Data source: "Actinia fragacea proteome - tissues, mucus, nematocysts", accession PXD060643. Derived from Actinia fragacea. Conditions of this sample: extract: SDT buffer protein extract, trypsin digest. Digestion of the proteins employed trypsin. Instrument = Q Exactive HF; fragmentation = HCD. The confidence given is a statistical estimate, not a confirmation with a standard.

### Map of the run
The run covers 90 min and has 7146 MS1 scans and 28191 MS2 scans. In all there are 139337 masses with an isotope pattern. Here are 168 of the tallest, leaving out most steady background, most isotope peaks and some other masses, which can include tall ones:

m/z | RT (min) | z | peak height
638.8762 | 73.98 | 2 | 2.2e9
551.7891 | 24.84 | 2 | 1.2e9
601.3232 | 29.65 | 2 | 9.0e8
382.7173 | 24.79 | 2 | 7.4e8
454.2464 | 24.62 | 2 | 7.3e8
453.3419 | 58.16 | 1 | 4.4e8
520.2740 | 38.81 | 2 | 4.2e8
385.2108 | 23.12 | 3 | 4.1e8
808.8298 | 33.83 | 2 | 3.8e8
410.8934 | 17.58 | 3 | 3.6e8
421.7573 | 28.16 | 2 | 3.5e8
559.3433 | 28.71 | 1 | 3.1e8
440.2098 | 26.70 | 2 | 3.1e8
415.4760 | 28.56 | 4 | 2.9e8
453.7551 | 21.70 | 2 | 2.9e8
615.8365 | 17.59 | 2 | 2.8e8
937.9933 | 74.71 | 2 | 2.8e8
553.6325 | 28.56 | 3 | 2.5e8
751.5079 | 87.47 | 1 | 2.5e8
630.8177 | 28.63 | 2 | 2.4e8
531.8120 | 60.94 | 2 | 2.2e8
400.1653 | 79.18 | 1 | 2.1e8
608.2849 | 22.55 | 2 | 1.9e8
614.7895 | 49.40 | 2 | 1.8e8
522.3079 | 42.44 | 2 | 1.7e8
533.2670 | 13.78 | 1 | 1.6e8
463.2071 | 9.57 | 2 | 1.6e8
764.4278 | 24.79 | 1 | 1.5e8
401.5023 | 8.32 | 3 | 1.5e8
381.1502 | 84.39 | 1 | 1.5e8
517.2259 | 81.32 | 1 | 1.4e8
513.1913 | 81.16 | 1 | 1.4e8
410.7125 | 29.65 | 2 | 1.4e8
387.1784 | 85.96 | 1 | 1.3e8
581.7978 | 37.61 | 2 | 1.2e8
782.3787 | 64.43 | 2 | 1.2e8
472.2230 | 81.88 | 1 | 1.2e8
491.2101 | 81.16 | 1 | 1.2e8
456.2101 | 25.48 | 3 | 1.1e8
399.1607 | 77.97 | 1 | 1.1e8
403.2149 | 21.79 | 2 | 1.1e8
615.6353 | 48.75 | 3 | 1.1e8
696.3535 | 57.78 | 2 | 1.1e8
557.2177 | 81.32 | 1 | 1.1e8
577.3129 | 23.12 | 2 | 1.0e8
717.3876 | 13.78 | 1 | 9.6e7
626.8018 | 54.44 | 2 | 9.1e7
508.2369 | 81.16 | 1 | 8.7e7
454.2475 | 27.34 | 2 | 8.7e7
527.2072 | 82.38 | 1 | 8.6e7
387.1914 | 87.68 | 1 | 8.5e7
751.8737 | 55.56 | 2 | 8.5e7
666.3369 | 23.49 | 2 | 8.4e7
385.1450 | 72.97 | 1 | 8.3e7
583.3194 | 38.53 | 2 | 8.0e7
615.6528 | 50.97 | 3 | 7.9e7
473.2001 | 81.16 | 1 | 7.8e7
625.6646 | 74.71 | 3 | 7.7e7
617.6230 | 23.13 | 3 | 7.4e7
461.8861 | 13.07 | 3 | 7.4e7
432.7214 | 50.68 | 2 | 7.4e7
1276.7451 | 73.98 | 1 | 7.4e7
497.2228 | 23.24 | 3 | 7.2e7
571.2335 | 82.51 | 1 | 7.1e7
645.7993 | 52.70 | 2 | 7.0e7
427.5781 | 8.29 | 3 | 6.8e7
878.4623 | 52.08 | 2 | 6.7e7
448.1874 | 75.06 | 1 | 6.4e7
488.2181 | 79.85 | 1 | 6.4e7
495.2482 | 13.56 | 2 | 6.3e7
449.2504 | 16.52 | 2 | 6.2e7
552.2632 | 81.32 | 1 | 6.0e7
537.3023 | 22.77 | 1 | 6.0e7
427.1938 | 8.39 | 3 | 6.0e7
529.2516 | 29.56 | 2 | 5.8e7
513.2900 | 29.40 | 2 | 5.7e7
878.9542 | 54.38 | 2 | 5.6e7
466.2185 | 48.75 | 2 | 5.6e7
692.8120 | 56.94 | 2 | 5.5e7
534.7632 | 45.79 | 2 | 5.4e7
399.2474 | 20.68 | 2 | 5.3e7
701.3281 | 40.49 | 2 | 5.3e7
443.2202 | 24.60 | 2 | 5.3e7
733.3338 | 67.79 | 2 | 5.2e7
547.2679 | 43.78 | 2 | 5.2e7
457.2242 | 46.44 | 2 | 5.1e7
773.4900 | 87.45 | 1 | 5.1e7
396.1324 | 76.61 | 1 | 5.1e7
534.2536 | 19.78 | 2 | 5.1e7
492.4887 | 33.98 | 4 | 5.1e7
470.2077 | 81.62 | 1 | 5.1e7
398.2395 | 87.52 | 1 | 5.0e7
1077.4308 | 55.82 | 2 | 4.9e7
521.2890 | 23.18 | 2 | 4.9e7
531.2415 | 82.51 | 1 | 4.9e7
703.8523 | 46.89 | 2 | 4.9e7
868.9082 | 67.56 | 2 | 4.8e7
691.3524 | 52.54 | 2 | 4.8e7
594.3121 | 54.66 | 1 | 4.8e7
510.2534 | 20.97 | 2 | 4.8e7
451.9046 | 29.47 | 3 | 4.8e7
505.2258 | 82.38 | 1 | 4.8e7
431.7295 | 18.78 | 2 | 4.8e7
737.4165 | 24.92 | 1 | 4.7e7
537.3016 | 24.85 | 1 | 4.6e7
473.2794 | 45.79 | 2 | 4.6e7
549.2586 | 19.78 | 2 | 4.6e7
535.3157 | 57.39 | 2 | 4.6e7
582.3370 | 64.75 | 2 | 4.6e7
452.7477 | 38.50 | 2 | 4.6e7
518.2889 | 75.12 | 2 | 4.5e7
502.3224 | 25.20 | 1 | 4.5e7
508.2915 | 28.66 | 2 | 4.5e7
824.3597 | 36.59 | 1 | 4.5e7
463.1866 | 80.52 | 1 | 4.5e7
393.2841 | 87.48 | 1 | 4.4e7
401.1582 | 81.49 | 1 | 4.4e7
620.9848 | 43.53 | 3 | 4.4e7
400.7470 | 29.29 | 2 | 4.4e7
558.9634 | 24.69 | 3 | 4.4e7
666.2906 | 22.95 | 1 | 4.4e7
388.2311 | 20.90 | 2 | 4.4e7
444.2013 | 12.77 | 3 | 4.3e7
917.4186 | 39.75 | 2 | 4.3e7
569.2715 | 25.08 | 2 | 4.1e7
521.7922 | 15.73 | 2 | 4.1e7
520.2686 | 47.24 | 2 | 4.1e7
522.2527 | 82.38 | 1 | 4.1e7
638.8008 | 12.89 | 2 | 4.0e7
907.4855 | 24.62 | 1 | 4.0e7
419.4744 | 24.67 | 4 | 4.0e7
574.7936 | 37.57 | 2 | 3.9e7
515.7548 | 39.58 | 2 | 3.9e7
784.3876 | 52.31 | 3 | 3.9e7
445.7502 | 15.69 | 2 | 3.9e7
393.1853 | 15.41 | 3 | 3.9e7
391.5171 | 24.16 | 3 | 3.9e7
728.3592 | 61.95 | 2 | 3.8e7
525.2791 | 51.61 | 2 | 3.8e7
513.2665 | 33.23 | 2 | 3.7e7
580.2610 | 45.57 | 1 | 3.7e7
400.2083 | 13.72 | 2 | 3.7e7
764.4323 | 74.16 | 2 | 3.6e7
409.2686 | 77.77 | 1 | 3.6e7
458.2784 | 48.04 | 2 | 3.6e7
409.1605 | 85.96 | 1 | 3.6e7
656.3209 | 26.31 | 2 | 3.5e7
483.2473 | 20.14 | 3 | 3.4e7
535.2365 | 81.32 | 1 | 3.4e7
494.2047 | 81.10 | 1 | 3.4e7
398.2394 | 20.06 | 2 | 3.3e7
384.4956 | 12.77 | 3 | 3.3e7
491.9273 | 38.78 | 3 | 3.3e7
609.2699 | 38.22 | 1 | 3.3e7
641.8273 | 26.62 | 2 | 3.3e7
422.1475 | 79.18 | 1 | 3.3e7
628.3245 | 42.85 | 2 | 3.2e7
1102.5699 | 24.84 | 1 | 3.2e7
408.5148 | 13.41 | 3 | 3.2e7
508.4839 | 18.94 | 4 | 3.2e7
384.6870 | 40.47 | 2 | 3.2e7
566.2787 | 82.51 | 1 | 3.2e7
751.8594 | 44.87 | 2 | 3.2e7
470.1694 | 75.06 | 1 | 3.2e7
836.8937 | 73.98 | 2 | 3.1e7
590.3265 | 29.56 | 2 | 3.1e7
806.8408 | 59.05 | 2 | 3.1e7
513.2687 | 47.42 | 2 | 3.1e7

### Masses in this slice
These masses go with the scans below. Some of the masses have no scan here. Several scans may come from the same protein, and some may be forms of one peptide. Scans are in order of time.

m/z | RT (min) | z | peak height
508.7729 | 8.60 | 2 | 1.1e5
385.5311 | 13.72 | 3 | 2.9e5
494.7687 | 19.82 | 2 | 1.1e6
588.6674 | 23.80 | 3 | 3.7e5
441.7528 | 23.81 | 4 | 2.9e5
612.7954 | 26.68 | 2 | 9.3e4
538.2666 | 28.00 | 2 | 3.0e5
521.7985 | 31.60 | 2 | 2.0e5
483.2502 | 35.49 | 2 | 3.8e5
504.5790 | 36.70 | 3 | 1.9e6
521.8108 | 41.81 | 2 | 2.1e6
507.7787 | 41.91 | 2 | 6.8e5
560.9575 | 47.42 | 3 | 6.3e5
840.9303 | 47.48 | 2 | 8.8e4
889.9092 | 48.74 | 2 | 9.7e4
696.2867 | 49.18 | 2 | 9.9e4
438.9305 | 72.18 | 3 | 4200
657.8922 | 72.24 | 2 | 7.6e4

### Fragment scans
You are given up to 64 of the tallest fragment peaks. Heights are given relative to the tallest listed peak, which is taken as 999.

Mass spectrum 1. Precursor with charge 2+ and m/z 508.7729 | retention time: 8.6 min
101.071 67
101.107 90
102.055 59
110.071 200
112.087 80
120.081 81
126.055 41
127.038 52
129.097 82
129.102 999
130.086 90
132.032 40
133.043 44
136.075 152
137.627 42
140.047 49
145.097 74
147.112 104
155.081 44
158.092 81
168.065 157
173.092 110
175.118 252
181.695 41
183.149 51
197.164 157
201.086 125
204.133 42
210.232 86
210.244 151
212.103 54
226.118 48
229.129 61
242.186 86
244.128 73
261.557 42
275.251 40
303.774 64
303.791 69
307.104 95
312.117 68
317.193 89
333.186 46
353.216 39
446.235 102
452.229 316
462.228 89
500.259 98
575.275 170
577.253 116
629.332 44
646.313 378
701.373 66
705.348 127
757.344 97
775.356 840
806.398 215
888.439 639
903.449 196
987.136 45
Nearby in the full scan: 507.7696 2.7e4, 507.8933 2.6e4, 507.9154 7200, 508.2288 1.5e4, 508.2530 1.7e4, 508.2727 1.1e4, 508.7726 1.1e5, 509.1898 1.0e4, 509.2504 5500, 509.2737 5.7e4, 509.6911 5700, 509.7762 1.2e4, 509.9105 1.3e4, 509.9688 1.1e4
Identified fragments: 175.118 -> y1, 317.193 -> y3, 446.235 -> y4, 575.275 -> y5, 646.313 -> y6, 775.356 -> y7, 888.439 -> y8, 242.186 -> b2, 158.092 -> y1-NH3, 229.129 -> y2-NH3, 757.344 -> y7-H2O, 353.216 -> b3-H2O, 101.107 -> a1, 500.259 -> p-NH3²⁺, 102.055 -> imm. E, 112.087 -> imm. R-NH3
Plausible peptides: {"KLEAEEAAR": "99%"}
Protein: Sorbin and SH3 domain-containing protein 1 homolog isoform X1 (LOC116305057, A0A6P8IXZ5, Actinia tenebrosa)

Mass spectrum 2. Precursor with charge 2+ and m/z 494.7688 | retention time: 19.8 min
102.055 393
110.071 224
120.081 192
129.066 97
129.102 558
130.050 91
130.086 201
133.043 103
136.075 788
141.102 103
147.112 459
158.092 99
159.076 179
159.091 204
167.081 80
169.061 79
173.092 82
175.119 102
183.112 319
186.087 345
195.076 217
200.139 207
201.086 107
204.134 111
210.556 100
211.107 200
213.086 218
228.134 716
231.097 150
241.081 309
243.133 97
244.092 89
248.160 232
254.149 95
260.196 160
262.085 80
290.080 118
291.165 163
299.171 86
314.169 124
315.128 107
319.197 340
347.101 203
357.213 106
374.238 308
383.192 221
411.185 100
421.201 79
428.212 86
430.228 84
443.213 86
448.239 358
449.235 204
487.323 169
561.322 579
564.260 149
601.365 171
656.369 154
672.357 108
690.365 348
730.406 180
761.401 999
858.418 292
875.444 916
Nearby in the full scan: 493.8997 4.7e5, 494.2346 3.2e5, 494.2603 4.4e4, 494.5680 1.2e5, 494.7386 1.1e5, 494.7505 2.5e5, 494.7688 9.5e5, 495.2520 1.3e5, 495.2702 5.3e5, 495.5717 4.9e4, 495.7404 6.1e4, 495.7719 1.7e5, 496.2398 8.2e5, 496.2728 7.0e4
Identified fragments: 147.112 -> y1, 248.160 -> y2, 319.197 -> y3, 448.239 -> y4, 561.322 -> y5, 690.365 -> y6, 761.401 -> y7, 875.444 -> y8, 228.134 -> b2, 299.171 -> b3, 428.212 -> b4, 129.102 -> y1-H2O, 130.086 -> y1-NH3, 430.228 -> y4-H2O, 672.357 -> y6-H2O, 858.418 -> y8-NH3, 211.107 -> b2-NH3, 411.185 -> b4-NH3, 200.139 -> a2, 158.092 -> internal NA-CO, 173.092 -> internal AT, 186.087 -> internal NA, 201.086 -> internal AE, 243.133 -> internal EI, 314.169 -> internal AEI, 315.128 -> internal NAE, 443.213 -> internal AEIE, 102.055 -> imm. E
Plausible peptides: {"INAEIEATK": "98%"}
Protein: Sorbin and SH3 domain-containing protein 1 homolog isoform X1 (LOC116305057, A0A6P8IXZ5, Actinia tenebrosa)

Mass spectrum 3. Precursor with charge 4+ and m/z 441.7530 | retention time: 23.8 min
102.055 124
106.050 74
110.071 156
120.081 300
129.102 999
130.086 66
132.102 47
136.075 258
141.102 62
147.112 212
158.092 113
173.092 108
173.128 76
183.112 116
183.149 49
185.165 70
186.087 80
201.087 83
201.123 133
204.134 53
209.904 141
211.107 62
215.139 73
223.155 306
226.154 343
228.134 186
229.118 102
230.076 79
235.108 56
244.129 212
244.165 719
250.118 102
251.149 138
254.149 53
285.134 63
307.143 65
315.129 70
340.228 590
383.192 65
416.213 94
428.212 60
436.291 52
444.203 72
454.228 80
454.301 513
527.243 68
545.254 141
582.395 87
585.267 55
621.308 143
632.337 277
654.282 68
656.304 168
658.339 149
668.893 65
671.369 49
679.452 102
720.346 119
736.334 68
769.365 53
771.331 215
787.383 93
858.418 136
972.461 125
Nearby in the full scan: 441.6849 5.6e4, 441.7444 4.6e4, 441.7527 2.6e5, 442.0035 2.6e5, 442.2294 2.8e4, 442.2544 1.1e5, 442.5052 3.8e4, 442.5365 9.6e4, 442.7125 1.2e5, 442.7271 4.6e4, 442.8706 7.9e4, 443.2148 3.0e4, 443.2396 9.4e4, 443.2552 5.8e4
Compared with scan 2, the neutral mass is about 775.46 Da heavier. Recurring here: scan 2's b2, b4 and y1.
Identified fragments: 147.112 -> y1, 244.165 -> y2, 454.301 -> y4, 582.395 -> y5, 679.452 -> y6, 340.228 -> y6²⁺, 668.893 -> y12²⁺, 228.134 -> b2, 428.212 -> b4, 129.102 -> y1-H2O, 130.086 -> y1-NH3, 226.154 -> y2-H2O, 436.291 -> y4-H2O, 211.107 -> b2-NH3, 315.129 -> internal NAE, 416.213 -> internal ATKD, 102.055 -> imm. E
Plausible peptides: {"INAEIEATKDPKPLPK": "90%"}
Protein: Sorbin and SH3 domain-containing protein 1 homolog isoform X1 (LOC116305057, A0A6P8IXZ5, Actinia tenebrosa)

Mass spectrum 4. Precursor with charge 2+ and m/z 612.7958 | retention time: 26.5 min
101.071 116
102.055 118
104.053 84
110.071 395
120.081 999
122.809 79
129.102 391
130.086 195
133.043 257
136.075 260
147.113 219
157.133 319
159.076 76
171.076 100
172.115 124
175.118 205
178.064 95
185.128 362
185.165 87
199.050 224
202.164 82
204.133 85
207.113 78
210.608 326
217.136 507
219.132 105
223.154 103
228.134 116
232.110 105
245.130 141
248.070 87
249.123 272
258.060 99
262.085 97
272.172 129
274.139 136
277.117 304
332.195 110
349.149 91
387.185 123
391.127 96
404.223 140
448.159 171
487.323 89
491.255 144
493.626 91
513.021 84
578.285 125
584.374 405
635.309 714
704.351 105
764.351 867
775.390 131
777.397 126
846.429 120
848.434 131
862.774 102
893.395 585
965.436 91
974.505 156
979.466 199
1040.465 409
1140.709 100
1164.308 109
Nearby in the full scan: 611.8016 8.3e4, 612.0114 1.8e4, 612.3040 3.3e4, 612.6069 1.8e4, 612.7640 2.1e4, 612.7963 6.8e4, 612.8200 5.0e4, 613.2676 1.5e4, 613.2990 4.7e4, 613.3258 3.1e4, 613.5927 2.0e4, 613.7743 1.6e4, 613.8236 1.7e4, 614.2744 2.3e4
Identified fragments: 175.118 -> y1, 404.223 -> y4, 491.255 -> y5, 578.285 -> y6, 635.309 -> y7, 764.351 -> y8, 893.395 -> y9, 1040.465 -> y10, 185.128 -> b2, 332.195 -> b3, 157.133 -> a2, 102.055 -> imm. E, 120.081 -> imm. F
Plausible peptides: {"ALFEQ(+0.98)GSSSAAR": "99%"}
Protein: Xin actin-binding repeat-containing protein 2-like isoform X2 (LOC116287130, A0A6P8H2I3, Actinia tenebrosa)

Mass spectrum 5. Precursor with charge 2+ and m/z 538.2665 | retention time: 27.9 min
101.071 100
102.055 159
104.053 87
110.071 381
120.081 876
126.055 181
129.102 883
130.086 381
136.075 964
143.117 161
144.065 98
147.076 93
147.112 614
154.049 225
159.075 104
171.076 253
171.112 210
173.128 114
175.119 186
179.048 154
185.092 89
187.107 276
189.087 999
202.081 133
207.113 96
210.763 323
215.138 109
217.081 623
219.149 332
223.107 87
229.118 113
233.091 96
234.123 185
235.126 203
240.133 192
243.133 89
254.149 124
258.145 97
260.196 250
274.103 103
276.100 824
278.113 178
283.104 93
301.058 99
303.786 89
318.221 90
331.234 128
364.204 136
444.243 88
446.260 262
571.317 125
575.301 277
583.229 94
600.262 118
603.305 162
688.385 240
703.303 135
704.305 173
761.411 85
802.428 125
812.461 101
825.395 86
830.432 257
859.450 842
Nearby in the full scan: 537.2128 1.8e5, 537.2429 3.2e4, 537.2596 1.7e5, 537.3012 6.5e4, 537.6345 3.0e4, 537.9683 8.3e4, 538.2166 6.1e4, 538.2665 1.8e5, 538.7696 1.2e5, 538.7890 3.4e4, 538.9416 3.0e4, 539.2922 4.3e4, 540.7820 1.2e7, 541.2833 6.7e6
Identified fragments: 147.112 -> y1, 260.196 -> y2, 331.234 -> y3, 446.260 -> y4, 575.301 -> y5, 688.385 -> y6, 802.428 -> y7, 859.450 -> y8, 217.081 -> b2, 274.103 -> b3, 129.102 -> y1-H2O, 130.086 -> y1-NH3, 189.087 -> a2, 102.055 -> imm. E
Plausible peptides: {"SEGNLEDAIK": "99%"}
Protein: Hsc70-interacting protein-like isoform X1 (LOC116288312, A0A6P8H644, Actinia tenebrosa)

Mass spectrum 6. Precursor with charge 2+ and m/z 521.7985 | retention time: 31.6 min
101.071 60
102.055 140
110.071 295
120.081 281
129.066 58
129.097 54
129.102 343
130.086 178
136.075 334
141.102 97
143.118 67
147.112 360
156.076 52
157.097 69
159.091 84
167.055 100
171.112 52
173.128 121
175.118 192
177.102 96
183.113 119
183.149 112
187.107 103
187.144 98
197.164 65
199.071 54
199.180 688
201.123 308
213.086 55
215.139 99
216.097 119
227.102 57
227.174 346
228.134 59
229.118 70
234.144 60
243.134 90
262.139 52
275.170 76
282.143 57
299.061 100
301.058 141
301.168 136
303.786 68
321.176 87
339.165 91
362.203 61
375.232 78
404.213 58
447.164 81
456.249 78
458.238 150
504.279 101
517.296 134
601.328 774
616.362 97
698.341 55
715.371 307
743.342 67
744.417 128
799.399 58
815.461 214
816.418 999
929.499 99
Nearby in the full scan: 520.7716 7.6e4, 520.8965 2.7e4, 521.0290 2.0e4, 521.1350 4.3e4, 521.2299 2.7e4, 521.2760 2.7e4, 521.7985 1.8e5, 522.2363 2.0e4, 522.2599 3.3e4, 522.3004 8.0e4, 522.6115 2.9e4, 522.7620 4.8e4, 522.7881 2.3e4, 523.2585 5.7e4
Identified fragments: 175.118 -> y1, 375.232 -> y3, 504.279 -> y4, 601.328 -> y5, 301.168 -> y5²⁺, 715.371 -> y6, 816.418 -> y7, 929.499 -> y8, 227.174 -> b2, 698.341 -> y6-NH3, 799.399 -> y7-NH3, 456.249 -> y8-H2O²⁺, 199.180 -> a2, 102.055 -> imm. E
Plausible peptides: {"LLTNPESIR": "99%"}
Protein: Sorbin and SH3 domain-containing protein 1 homolog isoform X1 (LOC116305057, A0A6P8IXZ5, Actinia tenebrosa)

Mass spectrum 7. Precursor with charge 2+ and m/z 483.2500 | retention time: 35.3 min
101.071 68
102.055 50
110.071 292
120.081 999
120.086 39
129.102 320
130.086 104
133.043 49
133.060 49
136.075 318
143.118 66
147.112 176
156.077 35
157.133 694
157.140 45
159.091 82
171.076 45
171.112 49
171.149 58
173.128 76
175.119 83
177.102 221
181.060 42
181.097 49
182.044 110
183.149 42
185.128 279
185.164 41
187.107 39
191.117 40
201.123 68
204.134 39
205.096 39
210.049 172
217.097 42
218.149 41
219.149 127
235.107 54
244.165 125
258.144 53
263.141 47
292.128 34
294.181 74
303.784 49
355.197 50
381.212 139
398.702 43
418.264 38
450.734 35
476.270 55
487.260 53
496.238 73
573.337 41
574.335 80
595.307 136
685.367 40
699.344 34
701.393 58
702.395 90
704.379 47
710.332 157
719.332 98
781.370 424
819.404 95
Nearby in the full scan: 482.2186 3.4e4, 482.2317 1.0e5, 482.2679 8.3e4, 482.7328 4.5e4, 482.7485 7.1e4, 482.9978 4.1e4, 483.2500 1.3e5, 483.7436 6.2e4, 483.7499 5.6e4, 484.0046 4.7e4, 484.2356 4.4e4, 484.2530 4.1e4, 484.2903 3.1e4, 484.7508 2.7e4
Identified fragments: 147.112 -> y1, 294.181 -> y2, 381.212 -> y3, 496.238 -> y4, 595.307 -> y5, 710.332 -> y6, 781.370 -> y7, 185.128 -> b2, 129.102 -> y1-H2O, 130.086 -> y1-NH3, 157.133 -> a2, 217.097 -> internal SF-H2O, 235.107 -> internal SF, 120.081 -> imm. F
Plausible peptides: {"ALADVDSFK": "99%"}
Protein: Tropomyosin-1-like (LOC116306804, A0A6P8J419, Actinia tenebrosa)

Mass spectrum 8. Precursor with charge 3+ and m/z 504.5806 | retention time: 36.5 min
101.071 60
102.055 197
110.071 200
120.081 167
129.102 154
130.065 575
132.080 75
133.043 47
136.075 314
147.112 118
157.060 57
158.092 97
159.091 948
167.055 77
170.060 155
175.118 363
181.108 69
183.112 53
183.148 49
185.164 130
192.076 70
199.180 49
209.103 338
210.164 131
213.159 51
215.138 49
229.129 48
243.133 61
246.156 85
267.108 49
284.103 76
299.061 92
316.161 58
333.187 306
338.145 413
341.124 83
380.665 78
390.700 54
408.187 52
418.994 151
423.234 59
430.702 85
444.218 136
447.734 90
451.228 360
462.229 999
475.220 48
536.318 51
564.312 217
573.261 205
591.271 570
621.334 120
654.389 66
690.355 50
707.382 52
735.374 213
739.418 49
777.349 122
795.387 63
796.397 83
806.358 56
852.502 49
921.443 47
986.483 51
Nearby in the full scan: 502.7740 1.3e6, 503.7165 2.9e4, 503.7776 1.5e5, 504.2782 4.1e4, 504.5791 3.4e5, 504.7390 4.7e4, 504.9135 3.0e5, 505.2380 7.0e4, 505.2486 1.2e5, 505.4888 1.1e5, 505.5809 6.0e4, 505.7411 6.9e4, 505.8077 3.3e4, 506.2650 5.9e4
Identified fragments: 175.118 -> y1, 246.156 -> y2, 333.187 -> y3, 462.229 -> y4, 591.271 -> y5, 777.349 -> y6, 209.103 -> b2, 338.145 -> b3, 451.228 -> b4, 564.312 -> b5, 621.334 -> b6, 735.374 -> b7, 158.092 -> y1-NH3, 229.129 -> y2-NH3, 316.161 -> y3-NH3, 444.218 -> y4-H2O, 573.261 -> y5-H2O, 380.665 -> y6-NH3²⁺, 181.108 -> a2, 423.234 -> a4, 536.318 -> a5, 707.382 -> a7, 215.138 -> internal EL-CO, 243.133 -> internal EL, 267.108 -> internal HE, 102.055 -> imm. E, 110.071 -> imm. H, 159.091 -> imm. W
Plausible peptides: {"AHELLGNWEESAR": "99%"}
Protein: Hsc70-interacting protein-like isoform X1 (LOC116288312, A0A6P8H644, Actinia tenebrosa)

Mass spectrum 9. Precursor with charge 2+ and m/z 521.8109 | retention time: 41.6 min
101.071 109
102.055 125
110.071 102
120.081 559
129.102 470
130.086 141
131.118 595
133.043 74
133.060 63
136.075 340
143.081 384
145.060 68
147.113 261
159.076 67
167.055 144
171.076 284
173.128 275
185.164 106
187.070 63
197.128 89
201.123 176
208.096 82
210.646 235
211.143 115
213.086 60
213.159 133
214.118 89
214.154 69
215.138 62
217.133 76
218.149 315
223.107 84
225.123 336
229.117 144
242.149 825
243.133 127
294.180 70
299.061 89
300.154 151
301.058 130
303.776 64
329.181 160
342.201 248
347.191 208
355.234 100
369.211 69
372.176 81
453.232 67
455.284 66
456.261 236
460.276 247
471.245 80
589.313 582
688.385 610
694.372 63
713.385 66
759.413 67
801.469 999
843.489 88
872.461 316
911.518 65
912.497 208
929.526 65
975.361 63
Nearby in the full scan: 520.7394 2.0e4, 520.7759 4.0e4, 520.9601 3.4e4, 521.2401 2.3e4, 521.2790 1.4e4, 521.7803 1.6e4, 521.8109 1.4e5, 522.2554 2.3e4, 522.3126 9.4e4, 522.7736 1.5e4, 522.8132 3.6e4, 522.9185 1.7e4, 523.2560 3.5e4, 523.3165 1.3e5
Identified fragments: 147.113 -> y1, 218.149 -> y2, 347.191 -> y3, 460.276 -> y4, 589.313 -> y5, 688.385 -> y6, 801.469 -> y7, 929.526 -> y8, 242.149 -> b2, 355.234 -> b3, 129.102 -> y1-H2O, 130.086 -> y1-NH3, 201.123 -> y2-NH3, 329.181 -> y3-H2O, 911.518 -> y8-H2O, 912.497 -> y8-NH3, 456.261 -> y8-H2O²⁺, 225.123 -> b2-NH3, 214.154 -> a2, 185.164 -> internal LV-CO, 213.159 -> internal LV, 215.138 -> internal EI-CO, 229.117 -> internal VE, 243.133 -> internal EI, 342.201 -> internal LVE, 372.176 -> internal EIE, 455.284 -> internal LVEI, 471.245 -> internal VEIE, 101.071 -> imm. Q, 102.055 -> imm. E
Plausible peptides: {"IQLVEIEAK": "99%"}
Protein: Tropomyosin-1-like (LOC116306804, A0A6P8J419, Actinia tenebrosa)

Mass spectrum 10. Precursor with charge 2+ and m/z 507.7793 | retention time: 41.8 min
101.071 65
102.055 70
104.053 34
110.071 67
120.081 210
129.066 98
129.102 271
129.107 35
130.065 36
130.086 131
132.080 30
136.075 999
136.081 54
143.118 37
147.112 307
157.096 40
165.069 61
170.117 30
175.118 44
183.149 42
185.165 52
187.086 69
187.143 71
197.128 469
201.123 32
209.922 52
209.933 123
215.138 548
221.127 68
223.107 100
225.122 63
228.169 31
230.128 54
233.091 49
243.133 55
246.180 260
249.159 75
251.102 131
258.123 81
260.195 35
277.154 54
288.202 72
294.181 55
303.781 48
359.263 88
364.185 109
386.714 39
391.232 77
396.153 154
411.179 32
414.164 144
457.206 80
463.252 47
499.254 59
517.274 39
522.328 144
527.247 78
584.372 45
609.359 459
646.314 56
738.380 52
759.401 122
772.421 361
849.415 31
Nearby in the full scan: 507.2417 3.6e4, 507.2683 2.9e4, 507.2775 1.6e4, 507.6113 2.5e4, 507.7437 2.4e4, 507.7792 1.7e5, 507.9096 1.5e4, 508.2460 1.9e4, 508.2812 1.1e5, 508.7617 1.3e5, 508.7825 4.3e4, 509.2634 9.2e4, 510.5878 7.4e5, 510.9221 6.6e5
Identified fragments: 147.112 -> y1, 246.180 -> y2, 359.263 -> y3, 522.328 -> y4, 609.359 -> y5, 772.421 -> y6, 386.714 -> y6²⁺, 243.133 -> b2, 129.102 -> y1-H2O, 130.086 -> y1-NH3, 228.169 -> y2-H2O, 225.122 -> b2-H2O, 102.055 -> a1, 215.138 -> a2, 223.107 -> internal YS-CO, 233.091 -> internal YS-H2O, 249.159 -> internal IY-CO, 251.102 -> internal YS, 277.154 -> internal IY, 364.185 -> internal IYS, 396.153 -> internal YSY-H2O, 414.164 -> internal YSY, 463.252 -> internal SYIV, 527.247 -> internal IYSY, 136.075 -> imm. Y
Plausible peptides: {"EIYSYIVK": "98%"}
Protein: Cytochrome c oxidase subunit 5A, mitochondrial (LOC116286447, A0A6P8GZ86, Actinia tenebrosa)

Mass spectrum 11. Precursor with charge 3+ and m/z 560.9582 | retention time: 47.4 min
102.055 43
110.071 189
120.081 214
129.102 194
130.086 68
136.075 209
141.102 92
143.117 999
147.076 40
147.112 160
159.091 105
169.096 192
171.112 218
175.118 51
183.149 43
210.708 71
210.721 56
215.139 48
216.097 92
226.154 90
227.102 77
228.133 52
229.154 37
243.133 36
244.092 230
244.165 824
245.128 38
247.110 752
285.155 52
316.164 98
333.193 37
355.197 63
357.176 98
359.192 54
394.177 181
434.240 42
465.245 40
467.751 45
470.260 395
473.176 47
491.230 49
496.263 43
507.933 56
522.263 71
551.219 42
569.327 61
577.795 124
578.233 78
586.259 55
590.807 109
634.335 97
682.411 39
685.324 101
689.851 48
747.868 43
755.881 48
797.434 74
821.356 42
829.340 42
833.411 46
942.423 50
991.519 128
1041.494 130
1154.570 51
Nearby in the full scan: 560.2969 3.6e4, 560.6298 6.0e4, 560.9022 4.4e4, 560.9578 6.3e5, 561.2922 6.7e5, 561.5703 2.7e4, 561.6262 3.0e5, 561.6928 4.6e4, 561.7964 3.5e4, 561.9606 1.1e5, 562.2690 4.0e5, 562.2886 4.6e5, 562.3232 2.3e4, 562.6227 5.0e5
Identified fragments: 147.112 -> y1, 244.165 -> y2, 470.260 -> y4, 569.327 -> y5, 682.411 -> y6, 797.434 -> y7, 467.751 -> y8²⁺, 991.519 -> y9, 496.263 -> y9²⁺, 1154.570 -> y10, 577.795 -> y10²⁺, 634.335 -> y11²⁺, 755.881 -> y13²⁺, 171.112 -> b2, 285.155 -> b3, 129.102 -> y1-H2O, 130.086 -> y1-NH3, 226.154 -> y2-H2O, 355.197 -> y3-H2O, 333.193 -> y6-NH3²⁺, 689.851 -> y12-H2O²⁺, 143.117 -> a2, 215.139 -> internal EL-CO, 216.097 -> internal NE-CO, 227.102 -> internal PE, 228.133 -> internal LN, 243.133 -> internal EL, 244.092 -> internal NE, 357.176 -> internal LNE, 465.245 -> internal HDLV, 473.176 -> internal YGHD, 102.055 -> imm. E, 110.071 -> imm. H, 136.075 -> imm. Y
Plausible peptides: {"GLNELYGHDLVPEPK": "99%"}
Protein: Cytochrome c oxidase subunit 5A, mitochondrial (LOC116286447, A0A6P8GZ86, Actinia tenebrosa)

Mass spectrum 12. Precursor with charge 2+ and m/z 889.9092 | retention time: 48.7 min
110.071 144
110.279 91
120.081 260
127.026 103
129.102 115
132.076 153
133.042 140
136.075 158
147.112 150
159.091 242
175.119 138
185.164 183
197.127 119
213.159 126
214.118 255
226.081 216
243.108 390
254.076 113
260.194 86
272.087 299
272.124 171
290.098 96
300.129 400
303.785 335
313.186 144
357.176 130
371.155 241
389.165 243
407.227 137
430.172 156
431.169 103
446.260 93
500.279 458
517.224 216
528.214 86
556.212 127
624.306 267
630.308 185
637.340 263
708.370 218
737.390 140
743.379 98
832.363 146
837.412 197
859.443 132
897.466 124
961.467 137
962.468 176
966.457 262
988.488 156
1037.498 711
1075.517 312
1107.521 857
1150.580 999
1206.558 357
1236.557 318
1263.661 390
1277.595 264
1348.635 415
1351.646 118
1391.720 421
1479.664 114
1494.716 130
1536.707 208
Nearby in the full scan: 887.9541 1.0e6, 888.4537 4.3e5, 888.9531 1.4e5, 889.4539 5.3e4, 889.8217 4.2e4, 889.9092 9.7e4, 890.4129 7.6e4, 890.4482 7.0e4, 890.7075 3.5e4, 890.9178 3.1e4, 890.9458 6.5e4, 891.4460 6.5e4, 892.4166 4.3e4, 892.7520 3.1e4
Compared with scan 5, this peptide measures about 703.29 Da heavier. The peaks in common include scan 5's y1, y2, y4 and y8.
Identified fragments: 147.112 -> y1, 260.194 -> y2, 446.260 -> y4, 859.443 -> y8, 988.488 -> y9, 1075.517 -> y10, 1206.558 -> y11, 1277.595 -> y12, 1348.635 -> y13, 1479.664 -> y14, 1536.707 -> y15, 243.108 -> b2, 300.129 -> b3, 431.169 -> b4, 129.102 -> y1-H2O, 630.308 -> y12-H2O²⁺, 226.081 -> b2-NH3, 556.212 -> b6-NH3, 357.176 -> internal NLE
Plausible peptides: {"NQGMAAMSEGNLEDAIK": "99%"}
Protein: Hsc70-interacting protein-like isoform X1 (LOC116288312, A0A6P8H644, Actinia tenebrosa)
Likely also present: DSSVQILAEEAHPLDR, charge 2, m/z 890.44; its peaks: 175.119 -> y1, 290.098 -> b3, 389.165 -> b4, 500.279 -> y4, 517.224 -> b5, 637.340 -> y5, 708.370 -> y6, 837.412 -> y7, 966.457 -> y8, 1037.498 -> y9, 1150.580 -> y10, 1263.661 -> y11, 1391.720 -> y12

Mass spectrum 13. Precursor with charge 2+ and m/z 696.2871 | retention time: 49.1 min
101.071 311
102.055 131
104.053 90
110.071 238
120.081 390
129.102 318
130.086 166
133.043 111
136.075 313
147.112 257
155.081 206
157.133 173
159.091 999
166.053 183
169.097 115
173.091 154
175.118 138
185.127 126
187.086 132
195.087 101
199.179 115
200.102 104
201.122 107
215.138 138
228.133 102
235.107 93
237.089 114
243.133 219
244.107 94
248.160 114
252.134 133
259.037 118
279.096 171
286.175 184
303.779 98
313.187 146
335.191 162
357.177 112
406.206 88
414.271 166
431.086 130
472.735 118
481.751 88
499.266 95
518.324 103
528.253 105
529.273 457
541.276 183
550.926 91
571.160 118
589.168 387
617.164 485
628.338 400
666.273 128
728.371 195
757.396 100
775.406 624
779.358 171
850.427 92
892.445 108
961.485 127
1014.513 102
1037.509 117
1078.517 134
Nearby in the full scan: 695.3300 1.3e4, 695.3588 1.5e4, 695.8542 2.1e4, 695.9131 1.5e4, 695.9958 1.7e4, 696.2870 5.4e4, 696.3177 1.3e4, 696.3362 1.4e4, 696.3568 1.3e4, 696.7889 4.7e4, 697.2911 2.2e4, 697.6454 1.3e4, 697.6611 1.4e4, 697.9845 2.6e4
Identified fragments: 147.112 -> y1, 248.160 -> y2, 335.191 -> y3, 529.273 -> y5, 628.338 -> y6, 775.406 -> y7, 961.485 -> y8, 259.037 -> b2, 431.086 -> b4, 617.164 -> b5, 129.102 -> y1-H2O, 130.086 -> y1-NH3, 757.396 -> y7-H2O, 472.735 -> y8-NH3²⁺, 589.168 -> a5, 195.087 -> internal GH, 244.107 -> internal GW, 110.071 -> imm. H, 120.081 -> imm. F, 159.091 -> imm. W
Plausible peptides: {"C(+39.99)DDGWFVGHSTK": "75%"}
Protein: Sorbin and SH3 domain-containing protein 1 homolog isoform X1 (LOC116305057, A0A6P8IXZ5, Actinia tenebrosa), if the peptide is right

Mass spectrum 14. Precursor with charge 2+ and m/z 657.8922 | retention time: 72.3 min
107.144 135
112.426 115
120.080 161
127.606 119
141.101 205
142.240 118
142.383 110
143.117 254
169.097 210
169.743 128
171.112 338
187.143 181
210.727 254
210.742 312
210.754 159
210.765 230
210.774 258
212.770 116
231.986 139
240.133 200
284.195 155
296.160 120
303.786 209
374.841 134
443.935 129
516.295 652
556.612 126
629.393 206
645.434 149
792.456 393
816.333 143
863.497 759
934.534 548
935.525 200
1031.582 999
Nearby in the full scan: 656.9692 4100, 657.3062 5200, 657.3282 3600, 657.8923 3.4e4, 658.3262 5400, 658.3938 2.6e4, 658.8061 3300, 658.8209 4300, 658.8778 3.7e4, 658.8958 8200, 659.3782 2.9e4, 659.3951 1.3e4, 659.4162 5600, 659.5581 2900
Identified fragments: 629.393 -> y5, 792.456 -> y6, 863.497 -> y7, 934.534 -> y8, 1031.582 -> y9, 516.295 -> y9²⁺, 171.112 -> b2, 284.195 -> b3, 143.117 -> a2, 141.101 -> internal PA-CO, 169.097 -> internal PA, 240.133 -> internal PAA
Plausible peptides: {"GILPAAYLEVLR": "99%"}
Protein: Sorbin and SH3 domain-containing protein 1 homolog isoform X1 (LOC116305057, A0A6P8IXZ5, Actinia tenebrosa)

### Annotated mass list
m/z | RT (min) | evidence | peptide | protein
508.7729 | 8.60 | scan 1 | KLEAEEAAR | Sorbin and SH3 domain-containing protein 1 homolog isoform X1 (A0A6P8IXZ5)
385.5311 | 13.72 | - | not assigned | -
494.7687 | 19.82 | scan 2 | INAEIEATK | Sorbin and SH3 domain-containing protein 1 homolog isoform X1 (A0A6P8IXZ5)
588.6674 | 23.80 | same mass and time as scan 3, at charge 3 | INAEIEATKDPKPLPK | Sorbin and SH3 domain-containing protein 1 homolog isoform X1 (A0A6P8IXZ5)
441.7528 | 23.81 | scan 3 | INAEIEATKDPKPLPK | Sorbin and SH3 domain-containing protein 1 homolog isoform X1 (A0A6P8IXZ5)
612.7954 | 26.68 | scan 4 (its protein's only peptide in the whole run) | ALFEQ(+0.98)GSSSAAR | Xin actin-binding repeat-containing protein 2-like isoform X2 (A0A6P8H2I3) (rests on one peptide)
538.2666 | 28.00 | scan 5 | SEGNLEDAIK | Hsc70-interacting protein-like isoform X1 (A0A6P8H644)
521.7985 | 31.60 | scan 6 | LLTNPESIR | Sorbin and SH3 domain-containing protein 1 homolog isoform X1 (A0A6P8IXZ5)
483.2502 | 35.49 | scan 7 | ALADVDSFK | Tropomyosin-1-like (A0A6P8J419)
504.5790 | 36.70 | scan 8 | AHELLGNWEESAR | Hsc70-interacting protein-like isoform X1 (A0A6P8H644)
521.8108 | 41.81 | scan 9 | IQLVEIEAK | Tropomyosin-1-like (A0A6P8J419)
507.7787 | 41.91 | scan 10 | EIYSYIVK | Cytochrome c oxidase subunit 5A, mitochondrial (A0A6P8GZ86)
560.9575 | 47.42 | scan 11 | GLNELYGHDLVPEPK | Cytochrome c oxidase subunit 5A, mitochondrial (A0A6P8GZ86)
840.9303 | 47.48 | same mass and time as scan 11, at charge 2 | GLNELYGHDLVPEPK | Cytochrome c oxidase subunit 5A, mitochondrial (A0A6P8GZ86)
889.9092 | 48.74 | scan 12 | NQGMAAMSEGNLEDAIK | Hsc70-interacting protein-like isoform X1 (A0A6P8H644)
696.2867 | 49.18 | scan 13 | C(+39.99)DDGWFVGHSTK (uncertain) | Sorbin and SH3 domain-containing protein 1 homolog isoform X1 (A0A6P8IXZ5), if the peptide is right
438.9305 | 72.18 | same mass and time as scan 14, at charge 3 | GILPAAYLEVLR | Sorbin and SH3 domain-containing protein 1 homolog isoform X1 (A0A6P8IXZ5)
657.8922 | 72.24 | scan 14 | GILPAAYLEVLR | Sorbin and SH3 domain-containing protein 1 homolog isoform X1 (A0A6P8IXZ5)

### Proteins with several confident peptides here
- Scans 1, 2, 3, 6 and 14: 5 peptides of Sorbin and SH3 domain-containing protein 1 homolog isoform X1 (LOC116305057, A0A6P8IXZ5, Actinia tenebrosa). These scans cover residues 175-183, 274-289, 598-606 and 735-746 of its 923 residues. Scan 13 may belong here too.
- Scans 5, 8 and 12: 3 peptides of Hsc70-interacting protein-like isoform X1 (LOC116288312, A0A6P8H644, Actinia tenebrosa). These scans cover residues 129-145 and 201-213 of its 465 residues.
- Scans 7 and 9: 2 peptides of Tropomyosin-1-like (LOC116306804, A0A6P8J419, Actinia tenebrosa). These scans cover residues 45-53 and 56-64 of its 252 residues.
- Scans 10 and 11: 2 peptides of Cytochrome c oxidase subunit 5A, mitochondrial (LOC116286447, A0A6P8GZ86, Actinia tenebrosa). These scans cover residues 60-74 and 108-115 of its 136 residues.